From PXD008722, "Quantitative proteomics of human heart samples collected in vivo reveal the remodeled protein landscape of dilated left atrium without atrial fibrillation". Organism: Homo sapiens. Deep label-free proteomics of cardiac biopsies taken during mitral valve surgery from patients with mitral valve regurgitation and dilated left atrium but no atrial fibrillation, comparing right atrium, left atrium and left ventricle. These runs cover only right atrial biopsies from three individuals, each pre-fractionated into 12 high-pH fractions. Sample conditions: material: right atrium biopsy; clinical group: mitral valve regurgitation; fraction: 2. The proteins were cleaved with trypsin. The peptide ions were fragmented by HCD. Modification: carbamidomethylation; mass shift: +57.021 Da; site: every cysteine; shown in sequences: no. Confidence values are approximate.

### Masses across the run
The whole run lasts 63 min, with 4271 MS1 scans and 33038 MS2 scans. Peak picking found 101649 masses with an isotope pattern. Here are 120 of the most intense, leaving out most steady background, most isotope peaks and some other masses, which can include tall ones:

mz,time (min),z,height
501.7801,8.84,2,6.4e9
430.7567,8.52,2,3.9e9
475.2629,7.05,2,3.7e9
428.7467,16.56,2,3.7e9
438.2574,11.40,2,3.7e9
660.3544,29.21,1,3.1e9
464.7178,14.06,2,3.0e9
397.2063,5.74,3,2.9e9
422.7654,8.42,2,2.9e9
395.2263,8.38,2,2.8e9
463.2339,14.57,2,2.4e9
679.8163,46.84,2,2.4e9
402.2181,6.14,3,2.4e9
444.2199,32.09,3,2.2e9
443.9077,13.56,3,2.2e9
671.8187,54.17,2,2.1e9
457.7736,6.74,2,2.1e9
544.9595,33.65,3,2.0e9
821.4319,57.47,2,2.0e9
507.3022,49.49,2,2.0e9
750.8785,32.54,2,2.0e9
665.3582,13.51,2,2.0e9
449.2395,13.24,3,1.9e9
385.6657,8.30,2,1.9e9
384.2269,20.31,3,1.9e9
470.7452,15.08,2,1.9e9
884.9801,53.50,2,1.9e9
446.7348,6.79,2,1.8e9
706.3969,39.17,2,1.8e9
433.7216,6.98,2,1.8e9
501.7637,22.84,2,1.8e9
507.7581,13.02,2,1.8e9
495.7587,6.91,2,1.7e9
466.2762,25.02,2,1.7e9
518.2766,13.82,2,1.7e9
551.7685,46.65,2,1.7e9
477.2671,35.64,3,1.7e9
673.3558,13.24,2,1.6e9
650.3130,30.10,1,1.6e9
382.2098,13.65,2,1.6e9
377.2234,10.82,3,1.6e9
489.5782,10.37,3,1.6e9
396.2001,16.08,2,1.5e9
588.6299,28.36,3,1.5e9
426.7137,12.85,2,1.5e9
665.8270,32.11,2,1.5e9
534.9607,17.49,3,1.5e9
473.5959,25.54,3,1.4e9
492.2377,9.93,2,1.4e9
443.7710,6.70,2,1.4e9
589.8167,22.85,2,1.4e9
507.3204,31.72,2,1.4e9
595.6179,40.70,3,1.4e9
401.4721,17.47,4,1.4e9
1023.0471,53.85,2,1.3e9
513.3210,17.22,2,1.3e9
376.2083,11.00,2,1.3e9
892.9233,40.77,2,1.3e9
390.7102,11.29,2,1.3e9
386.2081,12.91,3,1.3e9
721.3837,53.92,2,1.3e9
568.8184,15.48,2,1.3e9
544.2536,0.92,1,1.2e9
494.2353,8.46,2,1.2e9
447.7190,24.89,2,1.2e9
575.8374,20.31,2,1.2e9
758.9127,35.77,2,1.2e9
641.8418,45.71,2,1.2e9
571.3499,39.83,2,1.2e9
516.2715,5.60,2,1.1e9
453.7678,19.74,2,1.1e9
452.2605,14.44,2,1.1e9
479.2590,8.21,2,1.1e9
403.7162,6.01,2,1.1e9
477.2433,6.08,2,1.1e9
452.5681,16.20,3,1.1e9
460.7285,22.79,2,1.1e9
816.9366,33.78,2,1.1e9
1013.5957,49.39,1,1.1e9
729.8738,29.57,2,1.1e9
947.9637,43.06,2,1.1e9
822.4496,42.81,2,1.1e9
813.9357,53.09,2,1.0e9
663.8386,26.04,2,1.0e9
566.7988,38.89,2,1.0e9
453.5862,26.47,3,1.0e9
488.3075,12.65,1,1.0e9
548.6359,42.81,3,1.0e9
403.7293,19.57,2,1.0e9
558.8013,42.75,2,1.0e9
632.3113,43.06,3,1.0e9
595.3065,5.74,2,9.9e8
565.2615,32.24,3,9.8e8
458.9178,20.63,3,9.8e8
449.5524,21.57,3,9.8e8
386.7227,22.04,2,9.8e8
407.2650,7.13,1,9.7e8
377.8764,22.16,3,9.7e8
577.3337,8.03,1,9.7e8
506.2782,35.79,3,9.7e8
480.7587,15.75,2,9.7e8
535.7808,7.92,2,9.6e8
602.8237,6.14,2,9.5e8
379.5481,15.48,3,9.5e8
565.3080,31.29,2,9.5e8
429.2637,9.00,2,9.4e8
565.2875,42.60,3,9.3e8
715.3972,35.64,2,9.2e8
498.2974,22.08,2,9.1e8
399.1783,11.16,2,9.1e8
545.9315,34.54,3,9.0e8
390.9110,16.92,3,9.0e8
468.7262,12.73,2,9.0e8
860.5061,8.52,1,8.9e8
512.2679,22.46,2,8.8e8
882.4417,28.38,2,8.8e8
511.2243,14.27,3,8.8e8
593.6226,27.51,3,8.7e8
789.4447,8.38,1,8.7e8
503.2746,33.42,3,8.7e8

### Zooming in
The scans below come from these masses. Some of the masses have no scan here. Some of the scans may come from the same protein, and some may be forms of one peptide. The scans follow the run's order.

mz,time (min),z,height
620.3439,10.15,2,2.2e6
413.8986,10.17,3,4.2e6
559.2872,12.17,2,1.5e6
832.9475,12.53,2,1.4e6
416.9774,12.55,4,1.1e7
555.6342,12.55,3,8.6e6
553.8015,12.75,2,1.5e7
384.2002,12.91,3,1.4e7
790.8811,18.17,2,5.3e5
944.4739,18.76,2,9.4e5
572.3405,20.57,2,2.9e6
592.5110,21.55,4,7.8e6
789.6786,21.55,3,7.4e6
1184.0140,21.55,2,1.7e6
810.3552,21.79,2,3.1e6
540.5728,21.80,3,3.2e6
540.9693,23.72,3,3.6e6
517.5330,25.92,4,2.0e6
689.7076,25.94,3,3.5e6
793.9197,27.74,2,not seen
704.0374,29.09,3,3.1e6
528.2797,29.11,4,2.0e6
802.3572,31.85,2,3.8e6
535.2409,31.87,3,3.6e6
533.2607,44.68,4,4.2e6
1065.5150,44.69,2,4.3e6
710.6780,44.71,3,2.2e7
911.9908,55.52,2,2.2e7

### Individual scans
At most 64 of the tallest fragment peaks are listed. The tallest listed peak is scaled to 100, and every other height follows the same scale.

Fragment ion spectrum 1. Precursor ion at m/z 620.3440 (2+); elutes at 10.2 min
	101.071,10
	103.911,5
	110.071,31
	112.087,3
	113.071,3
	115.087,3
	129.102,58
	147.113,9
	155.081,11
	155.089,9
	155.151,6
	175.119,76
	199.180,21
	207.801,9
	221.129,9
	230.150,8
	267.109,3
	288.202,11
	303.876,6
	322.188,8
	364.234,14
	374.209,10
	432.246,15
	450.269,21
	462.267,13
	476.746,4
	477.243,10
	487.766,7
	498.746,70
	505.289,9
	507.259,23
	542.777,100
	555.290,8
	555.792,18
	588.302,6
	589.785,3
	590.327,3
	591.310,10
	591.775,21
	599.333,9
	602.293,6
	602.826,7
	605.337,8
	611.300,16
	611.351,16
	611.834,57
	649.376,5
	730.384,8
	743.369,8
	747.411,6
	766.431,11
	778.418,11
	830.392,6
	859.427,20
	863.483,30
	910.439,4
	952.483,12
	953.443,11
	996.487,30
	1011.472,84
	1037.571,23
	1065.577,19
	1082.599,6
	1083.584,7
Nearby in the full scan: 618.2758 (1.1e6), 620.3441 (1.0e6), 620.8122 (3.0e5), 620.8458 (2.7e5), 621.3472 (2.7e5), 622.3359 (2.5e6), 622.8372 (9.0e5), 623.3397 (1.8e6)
Annotated peaks: imm H (110.071) | imm R-NH3 (112.087) | y1 (175.119) | a2 (199.180) | internal HE (267.109) | y2 (288.202) | b3 (364.234) | y6(2+) (374.209) | y4 (462.267) | b8(2+) (476.746) | y8-NH3(2+) (498.746) | y8(2+) (507.259) | y9-NH3(2+) (555.290) | y5 (591.310) | precursor-NH3(2+) (611.834) | b5 (649.376) | y6-NH3 (730.384) | y6 (747.411) | b6 (778.418) | y7-NH3 (859.427) | b8 (952.483) | y8-NH3 (996.487) | a9 (1037.571) | b9 (1065.577)
Proposed sequence: LIHERESSIR [99%]
Source protein: Syntaxin-7 (STX7, O15400)

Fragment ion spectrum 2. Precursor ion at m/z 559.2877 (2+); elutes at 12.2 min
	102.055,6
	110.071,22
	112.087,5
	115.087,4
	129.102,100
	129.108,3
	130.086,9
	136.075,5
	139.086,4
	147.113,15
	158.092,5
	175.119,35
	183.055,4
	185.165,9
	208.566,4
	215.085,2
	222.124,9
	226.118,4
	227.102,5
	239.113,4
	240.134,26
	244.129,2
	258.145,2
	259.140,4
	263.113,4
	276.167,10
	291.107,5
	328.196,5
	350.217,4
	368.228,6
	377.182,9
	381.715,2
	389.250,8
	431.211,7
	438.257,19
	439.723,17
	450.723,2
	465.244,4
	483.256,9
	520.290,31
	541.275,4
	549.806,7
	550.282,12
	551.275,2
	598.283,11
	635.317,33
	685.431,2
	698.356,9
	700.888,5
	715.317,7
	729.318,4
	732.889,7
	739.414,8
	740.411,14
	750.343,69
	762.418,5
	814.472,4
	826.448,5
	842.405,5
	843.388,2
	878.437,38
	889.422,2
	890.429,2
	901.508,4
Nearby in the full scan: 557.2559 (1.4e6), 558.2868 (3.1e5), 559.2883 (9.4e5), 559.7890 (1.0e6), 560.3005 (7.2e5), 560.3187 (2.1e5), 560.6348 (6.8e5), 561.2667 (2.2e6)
Annotated peaks: imm R-NH3 (112.087) | y1-NH3 (158.092) | y1 (175.119) | b2-H2O (222.124) | b2 (240.134) | internal KD (244.129) | y2-NH3 (259.140) | y2 (276.167) | b3-H2O (350.217) | b3 (368.228) | y3 (389.250) | y7-NH3(2+) (431.211) | y7(2+) (439.723) | b4-H2O (465.244) | b4 (483.256) | y4 (520.290) | precursor-H2O(2+) (550.282) | b5 (598.283) | y5 (635.317) | b6 (729.318) | y6 (750.343) | b7 (842.405) | y7 (878.437)
Proposed sequence: (pyro)-QKKDDMLTR [99%]
Source protein: LIM domain only protein 7 (LMO7, Q8WWI1)

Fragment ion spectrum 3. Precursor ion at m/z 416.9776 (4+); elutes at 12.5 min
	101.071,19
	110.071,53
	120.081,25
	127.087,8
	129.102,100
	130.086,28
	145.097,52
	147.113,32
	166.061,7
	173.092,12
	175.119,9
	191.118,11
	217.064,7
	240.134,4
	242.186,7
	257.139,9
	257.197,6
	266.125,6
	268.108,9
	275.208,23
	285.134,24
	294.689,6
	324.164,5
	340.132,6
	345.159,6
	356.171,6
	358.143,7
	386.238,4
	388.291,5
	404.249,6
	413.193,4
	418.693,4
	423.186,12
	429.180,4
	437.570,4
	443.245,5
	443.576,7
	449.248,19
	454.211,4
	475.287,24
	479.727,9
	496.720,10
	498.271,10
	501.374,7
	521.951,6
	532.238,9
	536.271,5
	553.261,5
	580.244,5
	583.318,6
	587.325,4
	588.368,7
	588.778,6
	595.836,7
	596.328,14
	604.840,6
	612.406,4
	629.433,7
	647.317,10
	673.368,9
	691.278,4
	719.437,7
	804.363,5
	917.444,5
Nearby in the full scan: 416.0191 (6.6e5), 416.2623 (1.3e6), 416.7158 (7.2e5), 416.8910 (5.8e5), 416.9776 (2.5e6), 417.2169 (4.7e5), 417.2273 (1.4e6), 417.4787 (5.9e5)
Annotated peaks: imm Q (101.071) | imm H (110.071) | imm F (120.081) | y1-H2O (129.102) | y1-NH3 (130.086) | a2 (145.097) | y1 (147.113) | b2 (173.092) | internal LK (242.186) | internal FH-CO (257.139) | y2-H2O (257.197) | internal HQ (266.125) | y2 (275.208) | internal FH (285.134) | internal AFH (356.171) | y3 (388.291) | internal FHQ (413.193) | y11(3+) (449.248) | y12(3+) (498.271) | y4 (501.374) | y13(3+) (521.951) | y10-H2O(2+) (595.836) | y10-NH3(2+) (596.328) | y10(2+) (604.840) | y5-NH3 (612.406) | y5 (629.433) | y11(2+) (673.368)
Proposed sequence: TAFHQEQGHQLLKK [99%]
Source protein: Thiopurine S-methyltransferase (TPMT, P51580)

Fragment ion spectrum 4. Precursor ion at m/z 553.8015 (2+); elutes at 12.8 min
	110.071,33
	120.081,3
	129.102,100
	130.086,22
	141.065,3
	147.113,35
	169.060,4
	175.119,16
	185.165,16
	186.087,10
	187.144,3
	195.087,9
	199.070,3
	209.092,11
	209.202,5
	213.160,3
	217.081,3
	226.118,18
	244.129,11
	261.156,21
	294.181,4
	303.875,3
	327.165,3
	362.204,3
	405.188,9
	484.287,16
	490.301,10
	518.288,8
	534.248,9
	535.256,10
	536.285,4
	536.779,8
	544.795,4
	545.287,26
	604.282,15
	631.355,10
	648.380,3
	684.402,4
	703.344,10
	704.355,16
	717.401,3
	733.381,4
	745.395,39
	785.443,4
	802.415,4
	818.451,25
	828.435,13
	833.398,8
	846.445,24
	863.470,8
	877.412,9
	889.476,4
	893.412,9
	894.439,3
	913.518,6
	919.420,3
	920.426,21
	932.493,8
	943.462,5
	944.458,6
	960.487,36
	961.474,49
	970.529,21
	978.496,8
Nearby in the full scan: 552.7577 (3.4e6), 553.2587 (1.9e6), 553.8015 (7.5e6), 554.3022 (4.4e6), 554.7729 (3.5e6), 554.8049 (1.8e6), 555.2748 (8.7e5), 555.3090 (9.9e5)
Annotated peaks: imm F (120.081) | y1-H2O (129.102) | y1-NH3 (130.086) | y1 (147.113) | a2 (185.165) | b2 (213.160) | y2-NH3 (244.129) | y2 (261.156) | y3 (362.204) | b4 (484.287) | precursor-H2O(2+) (544.795) | precursor-NH3(2+) (545.287) | b5 (631.355) | a6 (717.401) | b6 (745.395) | a7 (818.451) | b7-H2O (828.435) | b7 (846.445) | y7-NH3 (877.412) | y7 (894.439) | a8 (932.493) | b8-NH3 (943.462) | b8 (960.487)
Proposed sequence: VIRDFNTNK [99%]
Source protein: ELAV-like protein 1 (ELAVL1, Q15717) (or a close relative)

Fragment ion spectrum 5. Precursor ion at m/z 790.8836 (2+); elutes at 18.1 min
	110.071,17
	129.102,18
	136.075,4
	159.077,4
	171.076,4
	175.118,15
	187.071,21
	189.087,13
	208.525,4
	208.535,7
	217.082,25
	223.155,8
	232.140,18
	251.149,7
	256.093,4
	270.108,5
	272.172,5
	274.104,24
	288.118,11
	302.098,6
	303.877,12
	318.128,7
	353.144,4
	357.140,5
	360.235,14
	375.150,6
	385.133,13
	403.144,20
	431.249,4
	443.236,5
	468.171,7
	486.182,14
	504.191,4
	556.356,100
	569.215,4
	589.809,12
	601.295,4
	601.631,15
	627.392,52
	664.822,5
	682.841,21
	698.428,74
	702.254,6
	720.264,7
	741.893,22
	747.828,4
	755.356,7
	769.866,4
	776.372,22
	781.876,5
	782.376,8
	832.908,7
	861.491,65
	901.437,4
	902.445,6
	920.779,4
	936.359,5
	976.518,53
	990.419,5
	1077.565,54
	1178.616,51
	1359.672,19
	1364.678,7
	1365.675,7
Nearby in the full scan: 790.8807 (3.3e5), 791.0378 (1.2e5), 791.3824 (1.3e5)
Annotated peaks: nothing assigned
Proposed sequence: none found

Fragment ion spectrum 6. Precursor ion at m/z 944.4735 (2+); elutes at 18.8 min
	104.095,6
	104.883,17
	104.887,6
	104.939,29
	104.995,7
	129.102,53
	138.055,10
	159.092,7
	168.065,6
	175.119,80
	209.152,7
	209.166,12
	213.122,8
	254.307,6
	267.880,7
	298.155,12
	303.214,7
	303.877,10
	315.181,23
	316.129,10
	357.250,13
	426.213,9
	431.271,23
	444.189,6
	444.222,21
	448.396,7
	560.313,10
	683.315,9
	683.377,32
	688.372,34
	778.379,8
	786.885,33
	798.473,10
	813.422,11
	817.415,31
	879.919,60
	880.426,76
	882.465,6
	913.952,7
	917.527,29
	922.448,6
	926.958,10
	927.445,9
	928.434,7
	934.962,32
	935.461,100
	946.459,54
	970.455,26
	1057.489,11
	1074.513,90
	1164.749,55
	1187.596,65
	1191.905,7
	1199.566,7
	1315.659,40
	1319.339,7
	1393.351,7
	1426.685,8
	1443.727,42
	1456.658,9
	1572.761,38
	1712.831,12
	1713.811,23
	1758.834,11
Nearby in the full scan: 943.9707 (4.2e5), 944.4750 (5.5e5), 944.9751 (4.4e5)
Annotated peaks: imm W (159.092) | y1 (175.119) | b2-NH3 (298.155) | y2 (303.214) | b2 (315.181) | internal WE (316.129) | b3-H2O (426.213) | y3 (431.271) | internal WEQ (444.189) | b3 (444.222) | y4 (560.313) | b5-NH3 (683.315) | y5 (688.372) | y12-NH3(2+) (778.379) | y12(2+) (786.885) | b6 (813.422) | y6 (817.415) | y13(2+) (879.919) | y13(2+)+i (880.426) | precursor-H2O(2+) (934.962) | precursor-NH3(2+) (935.461) | y7 (946.459) | y8-NH3 (1057.489) | y8 (1074.513) | y9 (1187.596) | b9 (1199.566) | y10 (1315.659) | y11-NH3 (1426.685) | y11 (1443.727) | b11 (1456.658) | y12 (1572.761) | b13 (1712.831) | y13 (1758.834)
Proposed sequence: KWEQQLQEEQEQKR picked at isotope +1 [99%]
Source protein: LIM domain only protein 7 (LMO7, Q8WWI1)

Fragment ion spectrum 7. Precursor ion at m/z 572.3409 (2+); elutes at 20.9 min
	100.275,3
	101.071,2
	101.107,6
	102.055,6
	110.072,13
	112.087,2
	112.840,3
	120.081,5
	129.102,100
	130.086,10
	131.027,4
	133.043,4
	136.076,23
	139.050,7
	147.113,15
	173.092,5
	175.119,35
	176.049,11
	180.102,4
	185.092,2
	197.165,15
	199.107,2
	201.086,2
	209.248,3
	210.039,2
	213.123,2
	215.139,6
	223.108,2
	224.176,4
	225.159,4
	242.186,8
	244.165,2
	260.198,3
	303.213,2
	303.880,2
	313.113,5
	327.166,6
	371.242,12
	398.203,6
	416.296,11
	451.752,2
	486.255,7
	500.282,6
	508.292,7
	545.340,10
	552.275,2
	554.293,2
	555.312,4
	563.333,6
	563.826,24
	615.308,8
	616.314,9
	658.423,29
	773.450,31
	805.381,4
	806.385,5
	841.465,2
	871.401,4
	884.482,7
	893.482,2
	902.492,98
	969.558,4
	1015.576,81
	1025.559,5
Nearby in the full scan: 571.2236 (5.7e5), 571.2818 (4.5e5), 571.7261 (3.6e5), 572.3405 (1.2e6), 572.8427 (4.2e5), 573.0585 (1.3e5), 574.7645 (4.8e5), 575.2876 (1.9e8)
Annotated peaks: a1 (101.107) | imm E (102.055) | imm R-NH3 (112.087) | y1 (175.119) | b2-H2O (224.176) | b2-NH3 (225.159) | b2 (242.186) | y2 (303.213) | y3 (416.296) | y7(2+) (451.752) | b4 (486.255) | y8(2+) (508.292) | y4 (545.340) | precursor-H2O(2+) (563.333) | precursor-NH3(2+) (563.826) | y5 (658.423) | y6 (773.450) | b7 (841.465) | y7-H2O (884.482) | y7 (902.492) | b8 (969.558) | y8 (1015.576)
Proposed sequence: KLEDLELKR [99%]
Source protein: Serine/threonine-protein phosphatase 2A 56 kDa regulatory subunit epsilon isoform (PPP2R5E, Q16537)

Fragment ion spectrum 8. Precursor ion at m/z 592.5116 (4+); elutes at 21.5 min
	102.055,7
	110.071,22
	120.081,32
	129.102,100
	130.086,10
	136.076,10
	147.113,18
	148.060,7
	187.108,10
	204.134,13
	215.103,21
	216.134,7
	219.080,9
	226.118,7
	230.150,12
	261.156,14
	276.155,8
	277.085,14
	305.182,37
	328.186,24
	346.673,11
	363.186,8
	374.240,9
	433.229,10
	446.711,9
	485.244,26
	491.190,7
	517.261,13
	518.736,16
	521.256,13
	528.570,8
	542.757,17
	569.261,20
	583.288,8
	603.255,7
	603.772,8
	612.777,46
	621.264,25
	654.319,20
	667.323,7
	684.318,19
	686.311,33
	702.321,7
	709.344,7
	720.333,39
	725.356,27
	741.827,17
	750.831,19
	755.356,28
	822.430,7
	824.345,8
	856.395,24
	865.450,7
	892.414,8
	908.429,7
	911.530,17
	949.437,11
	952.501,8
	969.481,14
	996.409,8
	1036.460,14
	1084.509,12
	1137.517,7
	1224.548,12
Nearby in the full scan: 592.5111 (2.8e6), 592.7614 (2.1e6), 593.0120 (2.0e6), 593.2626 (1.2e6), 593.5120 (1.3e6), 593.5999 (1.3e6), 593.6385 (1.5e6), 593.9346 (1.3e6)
Annotated peaks: imm E (102.055) | imm H (110.071) | imm F (120.081) | y1-H2O (129.102) | y1-NH3 (130.086) | imm Y (136.076) | y1 (147.113) | y2-NH3 (187.108) | y2 (204.134) | internal KS (216.134) | b2 (230.150) | internal M(ox)E (277.085) | y3 (305.182) | y8(2+) (446.711) | y10(2+) (518.736) | y5 (521.256) | y11(2+) (569.261) | b6-H2O (603.255) | y12-H2O(2+) (603.772) | y12(2+) (612.777) | b6 (621.264) | y6 (684.318) | y13(2+) (686.311) | b7-H2O (702.321) | b7 (720.333) | y14-H2O(2+) (741.827) | y14(2+) (750.831) | y7 (755.356) | y15(2+) (824.345) | y8 (892.414) | y9 (949.437) | b9 (996.409) | y10 (1036.460) | y11 (1137.517) | y12 (1224.548)
Proposed sequence: TKSCSGVM(ox)EFSTSGHAYTDTGK [99%]
Source protein: a variant or close relative of Non-selective voltage-gated ion channel VDAC3 (VDAC3, Q9Y277)

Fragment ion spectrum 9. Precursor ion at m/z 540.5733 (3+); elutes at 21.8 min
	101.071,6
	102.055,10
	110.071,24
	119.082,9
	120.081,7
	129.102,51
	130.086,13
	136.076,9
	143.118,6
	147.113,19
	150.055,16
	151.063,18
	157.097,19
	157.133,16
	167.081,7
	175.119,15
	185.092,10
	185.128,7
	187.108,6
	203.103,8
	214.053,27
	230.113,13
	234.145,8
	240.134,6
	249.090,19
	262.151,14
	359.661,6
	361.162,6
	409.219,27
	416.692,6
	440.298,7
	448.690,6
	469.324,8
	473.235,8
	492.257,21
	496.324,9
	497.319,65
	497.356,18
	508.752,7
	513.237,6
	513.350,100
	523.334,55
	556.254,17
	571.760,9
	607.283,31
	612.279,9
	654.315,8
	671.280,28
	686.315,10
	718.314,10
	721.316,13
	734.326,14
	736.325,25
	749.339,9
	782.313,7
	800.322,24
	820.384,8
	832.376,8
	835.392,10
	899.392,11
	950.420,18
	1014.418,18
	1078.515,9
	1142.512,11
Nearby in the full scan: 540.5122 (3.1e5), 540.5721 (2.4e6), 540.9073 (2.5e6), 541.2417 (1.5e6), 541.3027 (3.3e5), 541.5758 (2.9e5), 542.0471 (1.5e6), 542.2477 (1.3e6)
Annotated peaks: imm Q (101.071) | imm E (102.055) | imm F (120.081) | y1 (175.119) | b2-CH4SO (185.092) | b2 (249.090) | y2 (262.151) | b6(2+) (361.162) | y3 (409.219) | internal TQKD (473.235) | y4-CH4SO (492.257) | y4 (556.254) | y9(2+) (571.760) | y5-CH4SO (607.283) | y11-CH4SO(2+) (654.315) | y5 (671.280) | y11(2+) (686.315) | b6 (721.316) | y6-CH4SO (736.325) | y6-H2O (782.313) | y6 (800.322) | b7 (820.384) | y7-CH4SO (835.392) | y7 (899.392) | y8-CH4SO (950.420) | y8 (1014.418) | y9-CH4SO (1078.515) | y9 (1142.512)
Proposed sequence: TM(ox)TQKDVEDM(ox)FSR [99%]
Source protein: ELAV-like protein 1 (ELAVL1, Q15717)

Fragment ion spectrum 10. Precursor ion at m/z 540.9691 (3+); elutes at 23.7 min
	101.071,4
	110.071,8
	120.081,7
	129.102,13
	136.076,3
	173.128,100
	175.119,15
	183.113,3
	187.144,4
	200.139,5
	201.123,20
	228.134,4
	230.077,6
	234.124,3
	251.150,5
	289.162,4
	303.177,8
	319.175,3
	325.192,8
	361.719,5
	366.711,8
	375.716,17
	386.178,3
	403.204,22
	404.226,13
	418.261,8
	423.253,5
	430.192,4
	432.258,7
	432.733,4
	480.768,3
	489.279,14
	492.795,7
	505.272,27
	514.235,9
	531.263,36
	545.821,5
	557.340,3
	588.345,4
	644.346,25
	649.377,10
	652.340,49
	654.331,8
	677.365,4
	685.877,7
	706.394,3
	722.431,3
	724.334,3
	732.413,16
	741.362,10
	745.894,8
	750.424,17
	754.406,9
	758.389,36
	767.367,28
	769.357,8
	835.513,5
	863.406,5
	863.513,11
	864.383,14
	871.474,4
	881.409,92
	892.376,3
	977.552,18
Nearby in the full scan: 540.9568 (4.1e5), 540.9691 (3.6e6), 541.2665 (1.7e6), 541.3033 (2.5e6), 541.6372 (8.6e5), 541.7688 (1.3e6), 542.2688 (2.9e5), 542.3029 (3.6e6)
Annotated peaks: imm Q (101.071) | imm H (110.071) | y1 (175.119) | internal LN-CO (200.139) | internal LN (228.134) | b2 (251.150) | y2 (289.162) | b5(2+) (325.192) | b6-H2O(2+) (366.711) | b6(2+) (375.716) | y3-NH3 (386.178) | y3 (403.204) | b7-H2O(2+) (423.253) | b7(2+) (432.258) | b8-NH3(2+) (480.768) | b8(2+) (489.279) | y4-NH3 (514.235) | y4 (531.263) | b9(2+) (545.821) | y5 (644.346) | b5 (649.377) | y11-NH3(2+) (677.365) | y11(2+) (685.877) | a6 (722.431) | b6-H2O (732.413) | y6-NH3 (741.362) | y12-NH3(2+) (745.894) | b6 (750.424) | y12(2+) (754.406) | y6 (758.389) | a7 (835.513) | b7 (863.513) | y7 (871.474) | b8 (977.552)
Proposed sequence: LHRLETLNLQNNR [99%]
Source protein: Podocan (PODN, Q7Z5L7)
Probable co-eluting peptide: SLNDFTTQR (2+, m/z 541.27): b2 (201.123) | y2 (303.177) | y3 (404.226) | b4 (430.192) | y4 (505.272) | y5 (652.340) | y6 (767.367) | y7 (881.409)

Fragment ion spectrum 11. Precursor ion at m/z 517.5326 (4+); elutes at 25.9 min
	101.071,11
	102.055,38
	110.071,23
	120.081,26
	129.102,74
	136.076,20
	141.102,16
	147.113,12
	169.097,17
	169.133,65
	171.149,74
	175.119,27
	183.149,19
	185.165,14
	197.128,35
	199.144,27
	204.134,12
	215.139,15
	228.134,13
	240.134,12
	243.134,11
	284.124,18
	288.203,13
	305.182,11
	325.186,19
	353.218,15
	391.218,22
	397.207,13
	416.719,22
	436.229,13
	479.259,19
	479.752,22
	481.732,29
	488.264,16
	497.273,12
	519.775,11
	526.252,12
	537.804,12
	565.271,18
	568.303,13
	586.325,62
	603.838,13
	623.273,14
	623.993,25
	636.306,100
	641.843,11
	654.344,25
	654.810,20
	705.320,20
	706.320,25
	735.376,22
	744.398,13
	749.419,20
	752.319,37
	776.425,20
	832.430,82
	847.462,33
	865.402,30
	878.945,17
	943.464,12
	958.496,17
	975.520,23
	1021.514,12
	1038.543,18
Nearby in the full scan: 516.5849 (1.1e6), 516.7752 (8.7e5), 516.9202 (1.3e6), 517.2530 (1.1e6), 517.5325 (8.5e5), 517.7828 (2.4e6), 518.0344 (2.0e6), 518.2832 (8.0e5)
Annotated peaks: imm Q (101.071) | a1 (102.055) | y1-H2O (129.102) | y1 (147.113) | y2 (204.134) | b2-H2O (240.134) | internal PGE (284.124) | y3 (305.182) | internal PVQ (325.186) | b3-H2O (353.218) | y11(3+) (391.218) | internal LPGE (397.207) | y9-H2O(2+) (479.259) | y9-NH3(2+) (479.752) | y9(2+) (488.264) | internal PVQAT (497.273) | internal PGELE (526.252) | y11(2+) (586.325) | y12-H2O(2+) (641.843) | b6 (654.344) | b7-H2O (749.419) | y7 (776.425) | y8 (847.462) | y9-NH3 (958.496) | y9 (975.520)
Proposed sequence: EKLPGELEPVQATQNKTGK [99%]
Source protein: Eukaryotic translation initiation factor 3 subunit G (EIF3G, O75821)

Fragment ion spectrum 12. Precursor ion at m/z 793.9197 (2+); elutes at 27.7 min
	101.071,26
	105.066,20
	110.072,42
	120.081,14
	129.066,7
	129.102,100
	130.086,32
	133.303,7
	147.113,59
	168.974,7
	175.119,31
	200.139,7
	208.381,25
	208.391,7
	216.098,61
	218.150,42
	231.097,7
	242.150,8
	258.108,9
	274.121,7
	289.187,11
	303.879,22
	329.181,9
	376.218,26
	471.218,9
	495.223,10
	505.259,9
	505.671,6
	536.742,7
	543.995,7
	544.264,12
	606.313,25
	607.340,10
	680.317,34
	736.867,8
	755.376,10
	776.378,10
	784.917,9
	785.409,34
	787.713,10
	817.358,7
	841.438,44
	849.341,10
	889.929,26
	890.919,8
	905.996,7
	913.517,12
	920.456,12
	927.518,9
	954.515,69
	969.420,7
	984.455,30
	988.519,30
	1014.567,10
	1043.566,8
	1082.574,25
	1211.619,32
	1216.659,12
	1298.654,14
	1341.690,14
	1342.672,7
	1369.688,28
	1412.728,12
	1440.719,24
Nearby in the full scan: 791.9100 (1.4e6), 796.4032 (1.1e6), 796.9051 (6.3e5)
Annotated peaks: imm Q (101.071) | y1-H2O (129.102) | y1-NH3 (130.086) | y1 (147.113) | y2-H2O (200.139) | y2 (218.150) | internal IQ (242.150) | internal QE (258.108) | internal LC (274.121) | y3 (289.187) | y4 (376.218) | y5 (505.259) | b4 (544.264) | b10(2+) (606.313) | precursor-H2O(2+) (784.917) | precursor-NH3(2+) (785.409) | b7 (841.438) | b8 (954.515) | y10 (1043.566) | b9 (1082.574) | b10 (1211.619) | b11 (1298.654) | a12 (1341.690) | b12 (1369.688) | b13 (1440.719)
Proposed sequence: NRLCPSLIQESAAK [98%]
Source protein: tRNA-dihydrouridine(47) synthase [NAD(P)(+)]-like (DUS3L, Q96G46)
Probable co-eluting peptide: EIQTTTGNQQVLVR (2+, m/z 793.93): y1 (175.119) | y8 (913.517) | y9 (1014.567) | y11 (1216.659) | b13 (1412.728)

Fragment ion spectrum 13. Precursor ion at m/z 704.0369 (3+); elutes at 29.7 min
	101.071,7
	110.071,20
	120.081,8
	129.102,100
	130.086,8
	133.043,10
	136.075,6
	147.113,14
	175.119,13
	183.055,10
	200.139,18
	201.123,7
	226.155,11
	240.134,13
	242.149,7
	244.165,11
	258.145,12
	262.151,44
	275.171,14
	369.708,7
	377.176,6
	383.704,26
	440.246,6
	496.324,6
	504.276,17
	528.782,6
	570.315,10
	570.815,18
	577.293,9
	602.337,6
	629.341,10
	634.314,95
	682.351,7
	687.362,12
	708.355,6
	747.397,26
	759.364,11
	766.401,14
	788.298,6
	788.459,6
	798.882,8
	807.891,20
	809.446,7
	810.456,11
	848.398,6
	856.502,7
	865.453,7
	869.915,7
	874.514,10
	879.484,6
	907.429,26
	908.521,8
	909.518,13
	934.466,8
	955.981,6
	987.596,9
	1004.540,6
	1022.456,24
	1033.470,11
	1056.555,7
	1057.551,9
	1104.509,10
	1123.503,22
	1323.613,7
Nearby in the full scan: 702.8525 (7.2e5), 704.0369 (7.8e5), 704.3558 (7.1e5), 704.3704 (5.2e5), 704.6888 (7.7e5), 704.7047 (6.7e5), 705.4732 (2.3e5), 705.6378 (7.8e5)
Annotated peaks: imm C(cam) (133.043) | y1 (175.119) | b2 (200.139) | internal SL (201.123) | internal KP (226.155) | internal GTV-H2O (240.134) | internal GTV (258.145) | y2 (262.151) | y3 (377.176) | b5 (496.324) | y5 (577.293) | b12(2+) (602.337) | y6 (634.314) | b13(2+) (682.351) | y7 (747.397) | y14(2+) (759.364) | y15-H2O(2+) (798.882) | y15(2+) (807.891) | b9-H2O (856.502) | b9 (874.514) | y8 (907.429) | y18(2+) (955.981) | b10 (987.596) | y9 (1022.456) | y10 (1123.503) | y12 (1323.613)
Proposed sequence: AKPKAPPPSLTDCIGTVDSR [99%]
Source protein: Charged multivesicular body protein 5 (CHMP5, Q9NZZ3)

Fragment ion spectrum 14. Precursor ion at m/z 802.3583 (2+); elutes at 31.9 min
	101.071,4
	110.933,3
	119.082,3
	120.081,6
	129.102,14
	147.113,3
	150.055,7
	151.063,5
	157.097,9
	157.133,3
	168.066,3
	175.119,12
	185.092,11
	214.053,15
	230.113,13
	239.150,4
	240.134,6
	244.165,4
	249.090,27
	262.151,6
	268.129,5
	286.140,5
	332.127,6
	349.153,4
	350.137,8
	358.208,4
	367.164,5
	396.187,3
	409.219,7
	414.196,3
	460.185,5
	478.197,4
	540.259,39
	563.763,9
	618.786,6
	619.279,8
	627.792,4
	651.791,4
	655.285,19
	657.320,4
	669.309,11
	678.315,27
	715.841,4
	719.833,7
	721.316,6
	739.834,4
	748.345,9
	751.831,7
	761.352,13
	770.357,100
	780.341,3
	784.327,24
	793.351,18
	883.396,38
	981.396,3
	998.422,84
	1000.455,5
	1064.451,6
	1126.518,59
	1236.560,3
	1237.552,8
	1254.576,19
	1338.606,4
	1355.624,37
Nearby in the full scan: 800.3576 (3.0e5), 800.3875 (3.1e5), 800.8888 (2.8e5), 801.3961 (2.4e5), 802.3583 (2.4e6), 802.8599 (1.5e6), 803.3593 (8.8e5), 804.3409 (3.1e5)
Relative to scan 9, the neutral mass is about 16.00 Da lighter. Recurring here: that scan's b2, b6, y1, y2 and y3. Shifted by that mass: scan 9's y4 to 540.259, y5 to 655.285, y6 to 784.327, y7 to 883.396, y8 to 998.422.
Annotated peaks: imm Q (101.071) | imm F (120.081) | y1 (175.119) | b2-CH4SO (185.092) | internal TQ (230.113) | b2 (249.090) | y2 (262.151) | b3-CH4SO (286.140) | b3-H2O (332.127) | b3 (350.137) | internal TQK (358.208) | y3 (409.219) | b4-CH4SO (414.196) | b4-H2O (460.185) | b4 (478.197) | y4 (540.259) | y9(2+) (563.763) | y10-H2O(2+) (618.786) | y10-NH3(2+) (619.279) | y10(2+) (627.792) | y5 (655.285) | b6-CH4SO (657.320) | y11-H2O(2+) (669.309) | y11(2+) (678.315) | y12-CH4SO(2+) (719.833) | b6 (721.316) | y12(2+) (751.831) | precursor-CH4SO(2+) (770.357) | y6 (784.327) | precursor-H2O(2+) (793.351) | y7 (883.396) | y8-NH3 (981.396) | y8 (998.422) | b9-CH4SO (1000.455) | b9 (1064.451) | y9 (1126.518) | y10-H2O (1236.560) | y10-NH3 (1237.552) | y10 (1254.576) | y11-NH3 (1338.606) | y11 (1355.624)
Proposed sequence: TM(ox)TQKDVEDMFSR [99%]
Source protein: ELAV-like protein 1 (ELAVL1, Q15717)

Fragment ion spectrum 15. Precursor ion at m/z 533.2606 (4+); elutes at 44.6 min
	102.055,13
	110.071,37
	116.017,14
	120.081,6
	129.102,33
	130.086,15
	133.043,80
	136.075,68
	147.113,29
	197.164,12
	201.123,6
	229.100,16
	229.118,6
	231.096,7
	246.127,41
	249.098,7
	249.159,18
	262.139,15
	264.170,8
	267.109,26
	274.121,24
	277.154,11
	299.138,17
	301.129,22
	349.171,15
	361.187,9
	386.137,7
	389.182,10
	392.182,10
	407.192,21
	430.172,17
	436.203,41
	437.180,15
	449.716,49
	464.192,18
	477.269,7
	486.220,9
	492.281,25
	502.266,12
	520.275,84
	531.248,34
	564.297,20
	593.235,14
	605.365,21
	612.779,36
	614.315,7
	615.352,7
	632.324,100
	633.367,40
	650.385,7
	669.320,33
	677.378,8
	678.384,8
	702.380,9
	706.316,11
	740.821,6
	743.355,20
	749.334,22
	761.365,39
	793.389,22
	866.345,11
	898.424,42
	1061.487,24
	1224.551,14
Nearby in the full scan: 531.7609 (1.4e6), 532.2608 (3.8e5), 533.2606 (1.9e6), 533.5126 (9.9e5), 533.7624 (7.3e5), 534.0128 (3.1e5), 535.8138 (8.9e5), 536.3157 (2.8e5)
Annotated peaks: imm E (102.055) | imm H (110.071) | y1-H2O (129.102) | y1-NH3 (130.086) | imm C(cam) (133.043) | imm Y (136.075) | y1 (147.113) | internal DL-CO (201.123) | internal DL (229.118) | internal LC-CO (246.127) | internal HE-H2O (249.098) | internal LY-CO (249.159) | y2 (262.139) | a2 (264.170) | internal HE (267.109) | internal LC (274.121) | internal LY (277.154) | internal YH (301.129) | y3 (349.171) | b3-H2O (389.182) | internal YDL (392.182) | b3 (407.192) | internal YHE (430.172) | y4 (436.203) | y8(2+) (449.716) | internal YYH (464.192) | internal PVSSD (486.220) | a4 (492.281) | b4-H2O (502.266) | b4 (520.275) | y9(2+) (531.248) | internal YYHE (593.235) | y10(2+) (612.779) | y6-H2O (614.315) | b5-H2O (615.352) | y6 (632.324) | y11(2+) (669.320) | y12-NH3(2+) (740.821) | y7-H2O (743.355) | y12(2+) (749.334) | y7 (761.365) | b6 (793.389) | y8 (898.424) | y9 (1061.487) | y10 (1224.551)
Proposed sequence: KYDLLCLYYHEPVSSDK [99%]
Source protein: Calsequestrin-2 (CASQ2, O14958)

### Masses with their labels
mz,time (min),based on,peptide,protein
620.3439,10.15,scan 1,LIHERESSIR,STX7
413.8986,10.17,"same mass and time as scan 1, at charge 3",LIHERESSIR,STX7
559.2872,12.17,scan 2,(pyro)-QKKDDMLTR,LMO7
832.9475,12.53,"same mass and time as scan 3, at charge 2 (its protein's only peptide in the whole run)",TAFHQEQGHQLLKK,TPMT (rests on one peptide)
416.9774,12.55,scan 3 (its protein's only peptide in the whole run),TAFHQEQGHQLLKK,TPMT (rests on one peptide)
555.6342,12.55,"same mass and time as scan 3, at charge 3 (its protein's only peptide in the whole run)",TAFHQEQGHQLLKK,TPMT (rests on one peptide)
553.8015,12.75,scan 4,VIRDFNTNK,ELAVL1 (or a close relative)
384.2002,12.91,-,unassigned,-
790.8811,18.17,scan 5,unassigned,-
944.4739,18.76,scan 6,KWEQQLQEEQEQKR picked at isotope +1,LMO7
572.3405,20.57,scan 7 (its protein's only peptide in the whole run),KLEDLELKR,PPP2R5E (rests on one peptide)
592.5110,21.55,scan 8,TKSCSGVM(ox)EFSTSGHAYTDTGK,a variant or close relative of VDAC3
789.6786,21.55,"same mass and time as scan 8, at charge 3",TKSCSGVM(ox)EFSTSGHAYTDTGK,a variant or close relative of VDAC3
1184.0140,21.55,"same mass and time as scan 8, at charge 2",TKSCSGVM(ox)EFSTSGHAYTDTGK,a variant or close relative of VDAC3
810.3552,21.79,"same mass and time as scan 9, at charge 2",TM(ox)TQKDVEDM(ox)FSR,ELAVL1
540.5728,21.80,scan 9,TM(ox)TQKDVEDM(ox)FSR,ELAVL1
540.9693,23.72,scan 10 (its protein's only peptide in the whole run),LHRLETLNLQNNR,PODN (rests on one peptide)
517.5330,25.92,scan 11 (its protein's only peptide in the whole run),EKLPGELEPVQATQNKTGK,EIF3G (rests on one peptide)
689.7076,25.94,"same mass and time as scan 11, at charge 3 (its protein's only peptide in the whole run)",EKLPGELEPVQATQNKTGK,EIF3G (rests on one peptide)
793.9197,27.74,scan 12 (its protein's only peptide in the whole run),NRLCPSLIQESAAK,DUS3L (rests on one peptide)
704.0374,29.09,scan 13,AKPKAPPPSLTDCIGTVDSR,CHMP5
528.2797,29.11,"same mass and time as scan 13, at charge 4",AKPKAPPPSLTDCIGTVDSR,CHMP5
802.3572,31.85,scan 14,TM(ox)TQKDVEDMFSR,ELAVL1
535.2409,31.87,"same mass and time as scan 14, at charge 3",TM(ox)TQKDVEDMFSR,ELAVL1
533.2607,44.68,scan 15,KYDLLCLYYHEPVSSDK,CASQ2
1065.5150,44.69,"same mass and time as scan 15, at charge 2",KYDLLCLYYHEPVSSDK,CASQ2
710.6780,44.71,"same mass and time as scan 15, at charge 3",KYDLLCLYYHEPVSSDK,CASQ2
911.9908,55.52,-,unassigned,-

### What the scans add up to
- Scans 2 and 6: 2 peptides of LIM domain only protein 7 (LMO7, Q8WWI1). These scans cover residues 635-643 and 1349-1362 of its 1683 residues.
- Scans 4, 9 and 14: 2 peptides of ELAV-like protein 1 (ELAVL1, Q15717). These scans cover residues 116-128 and 275-283 of its 326 residues. 1 of the peptides could also come from a close relative.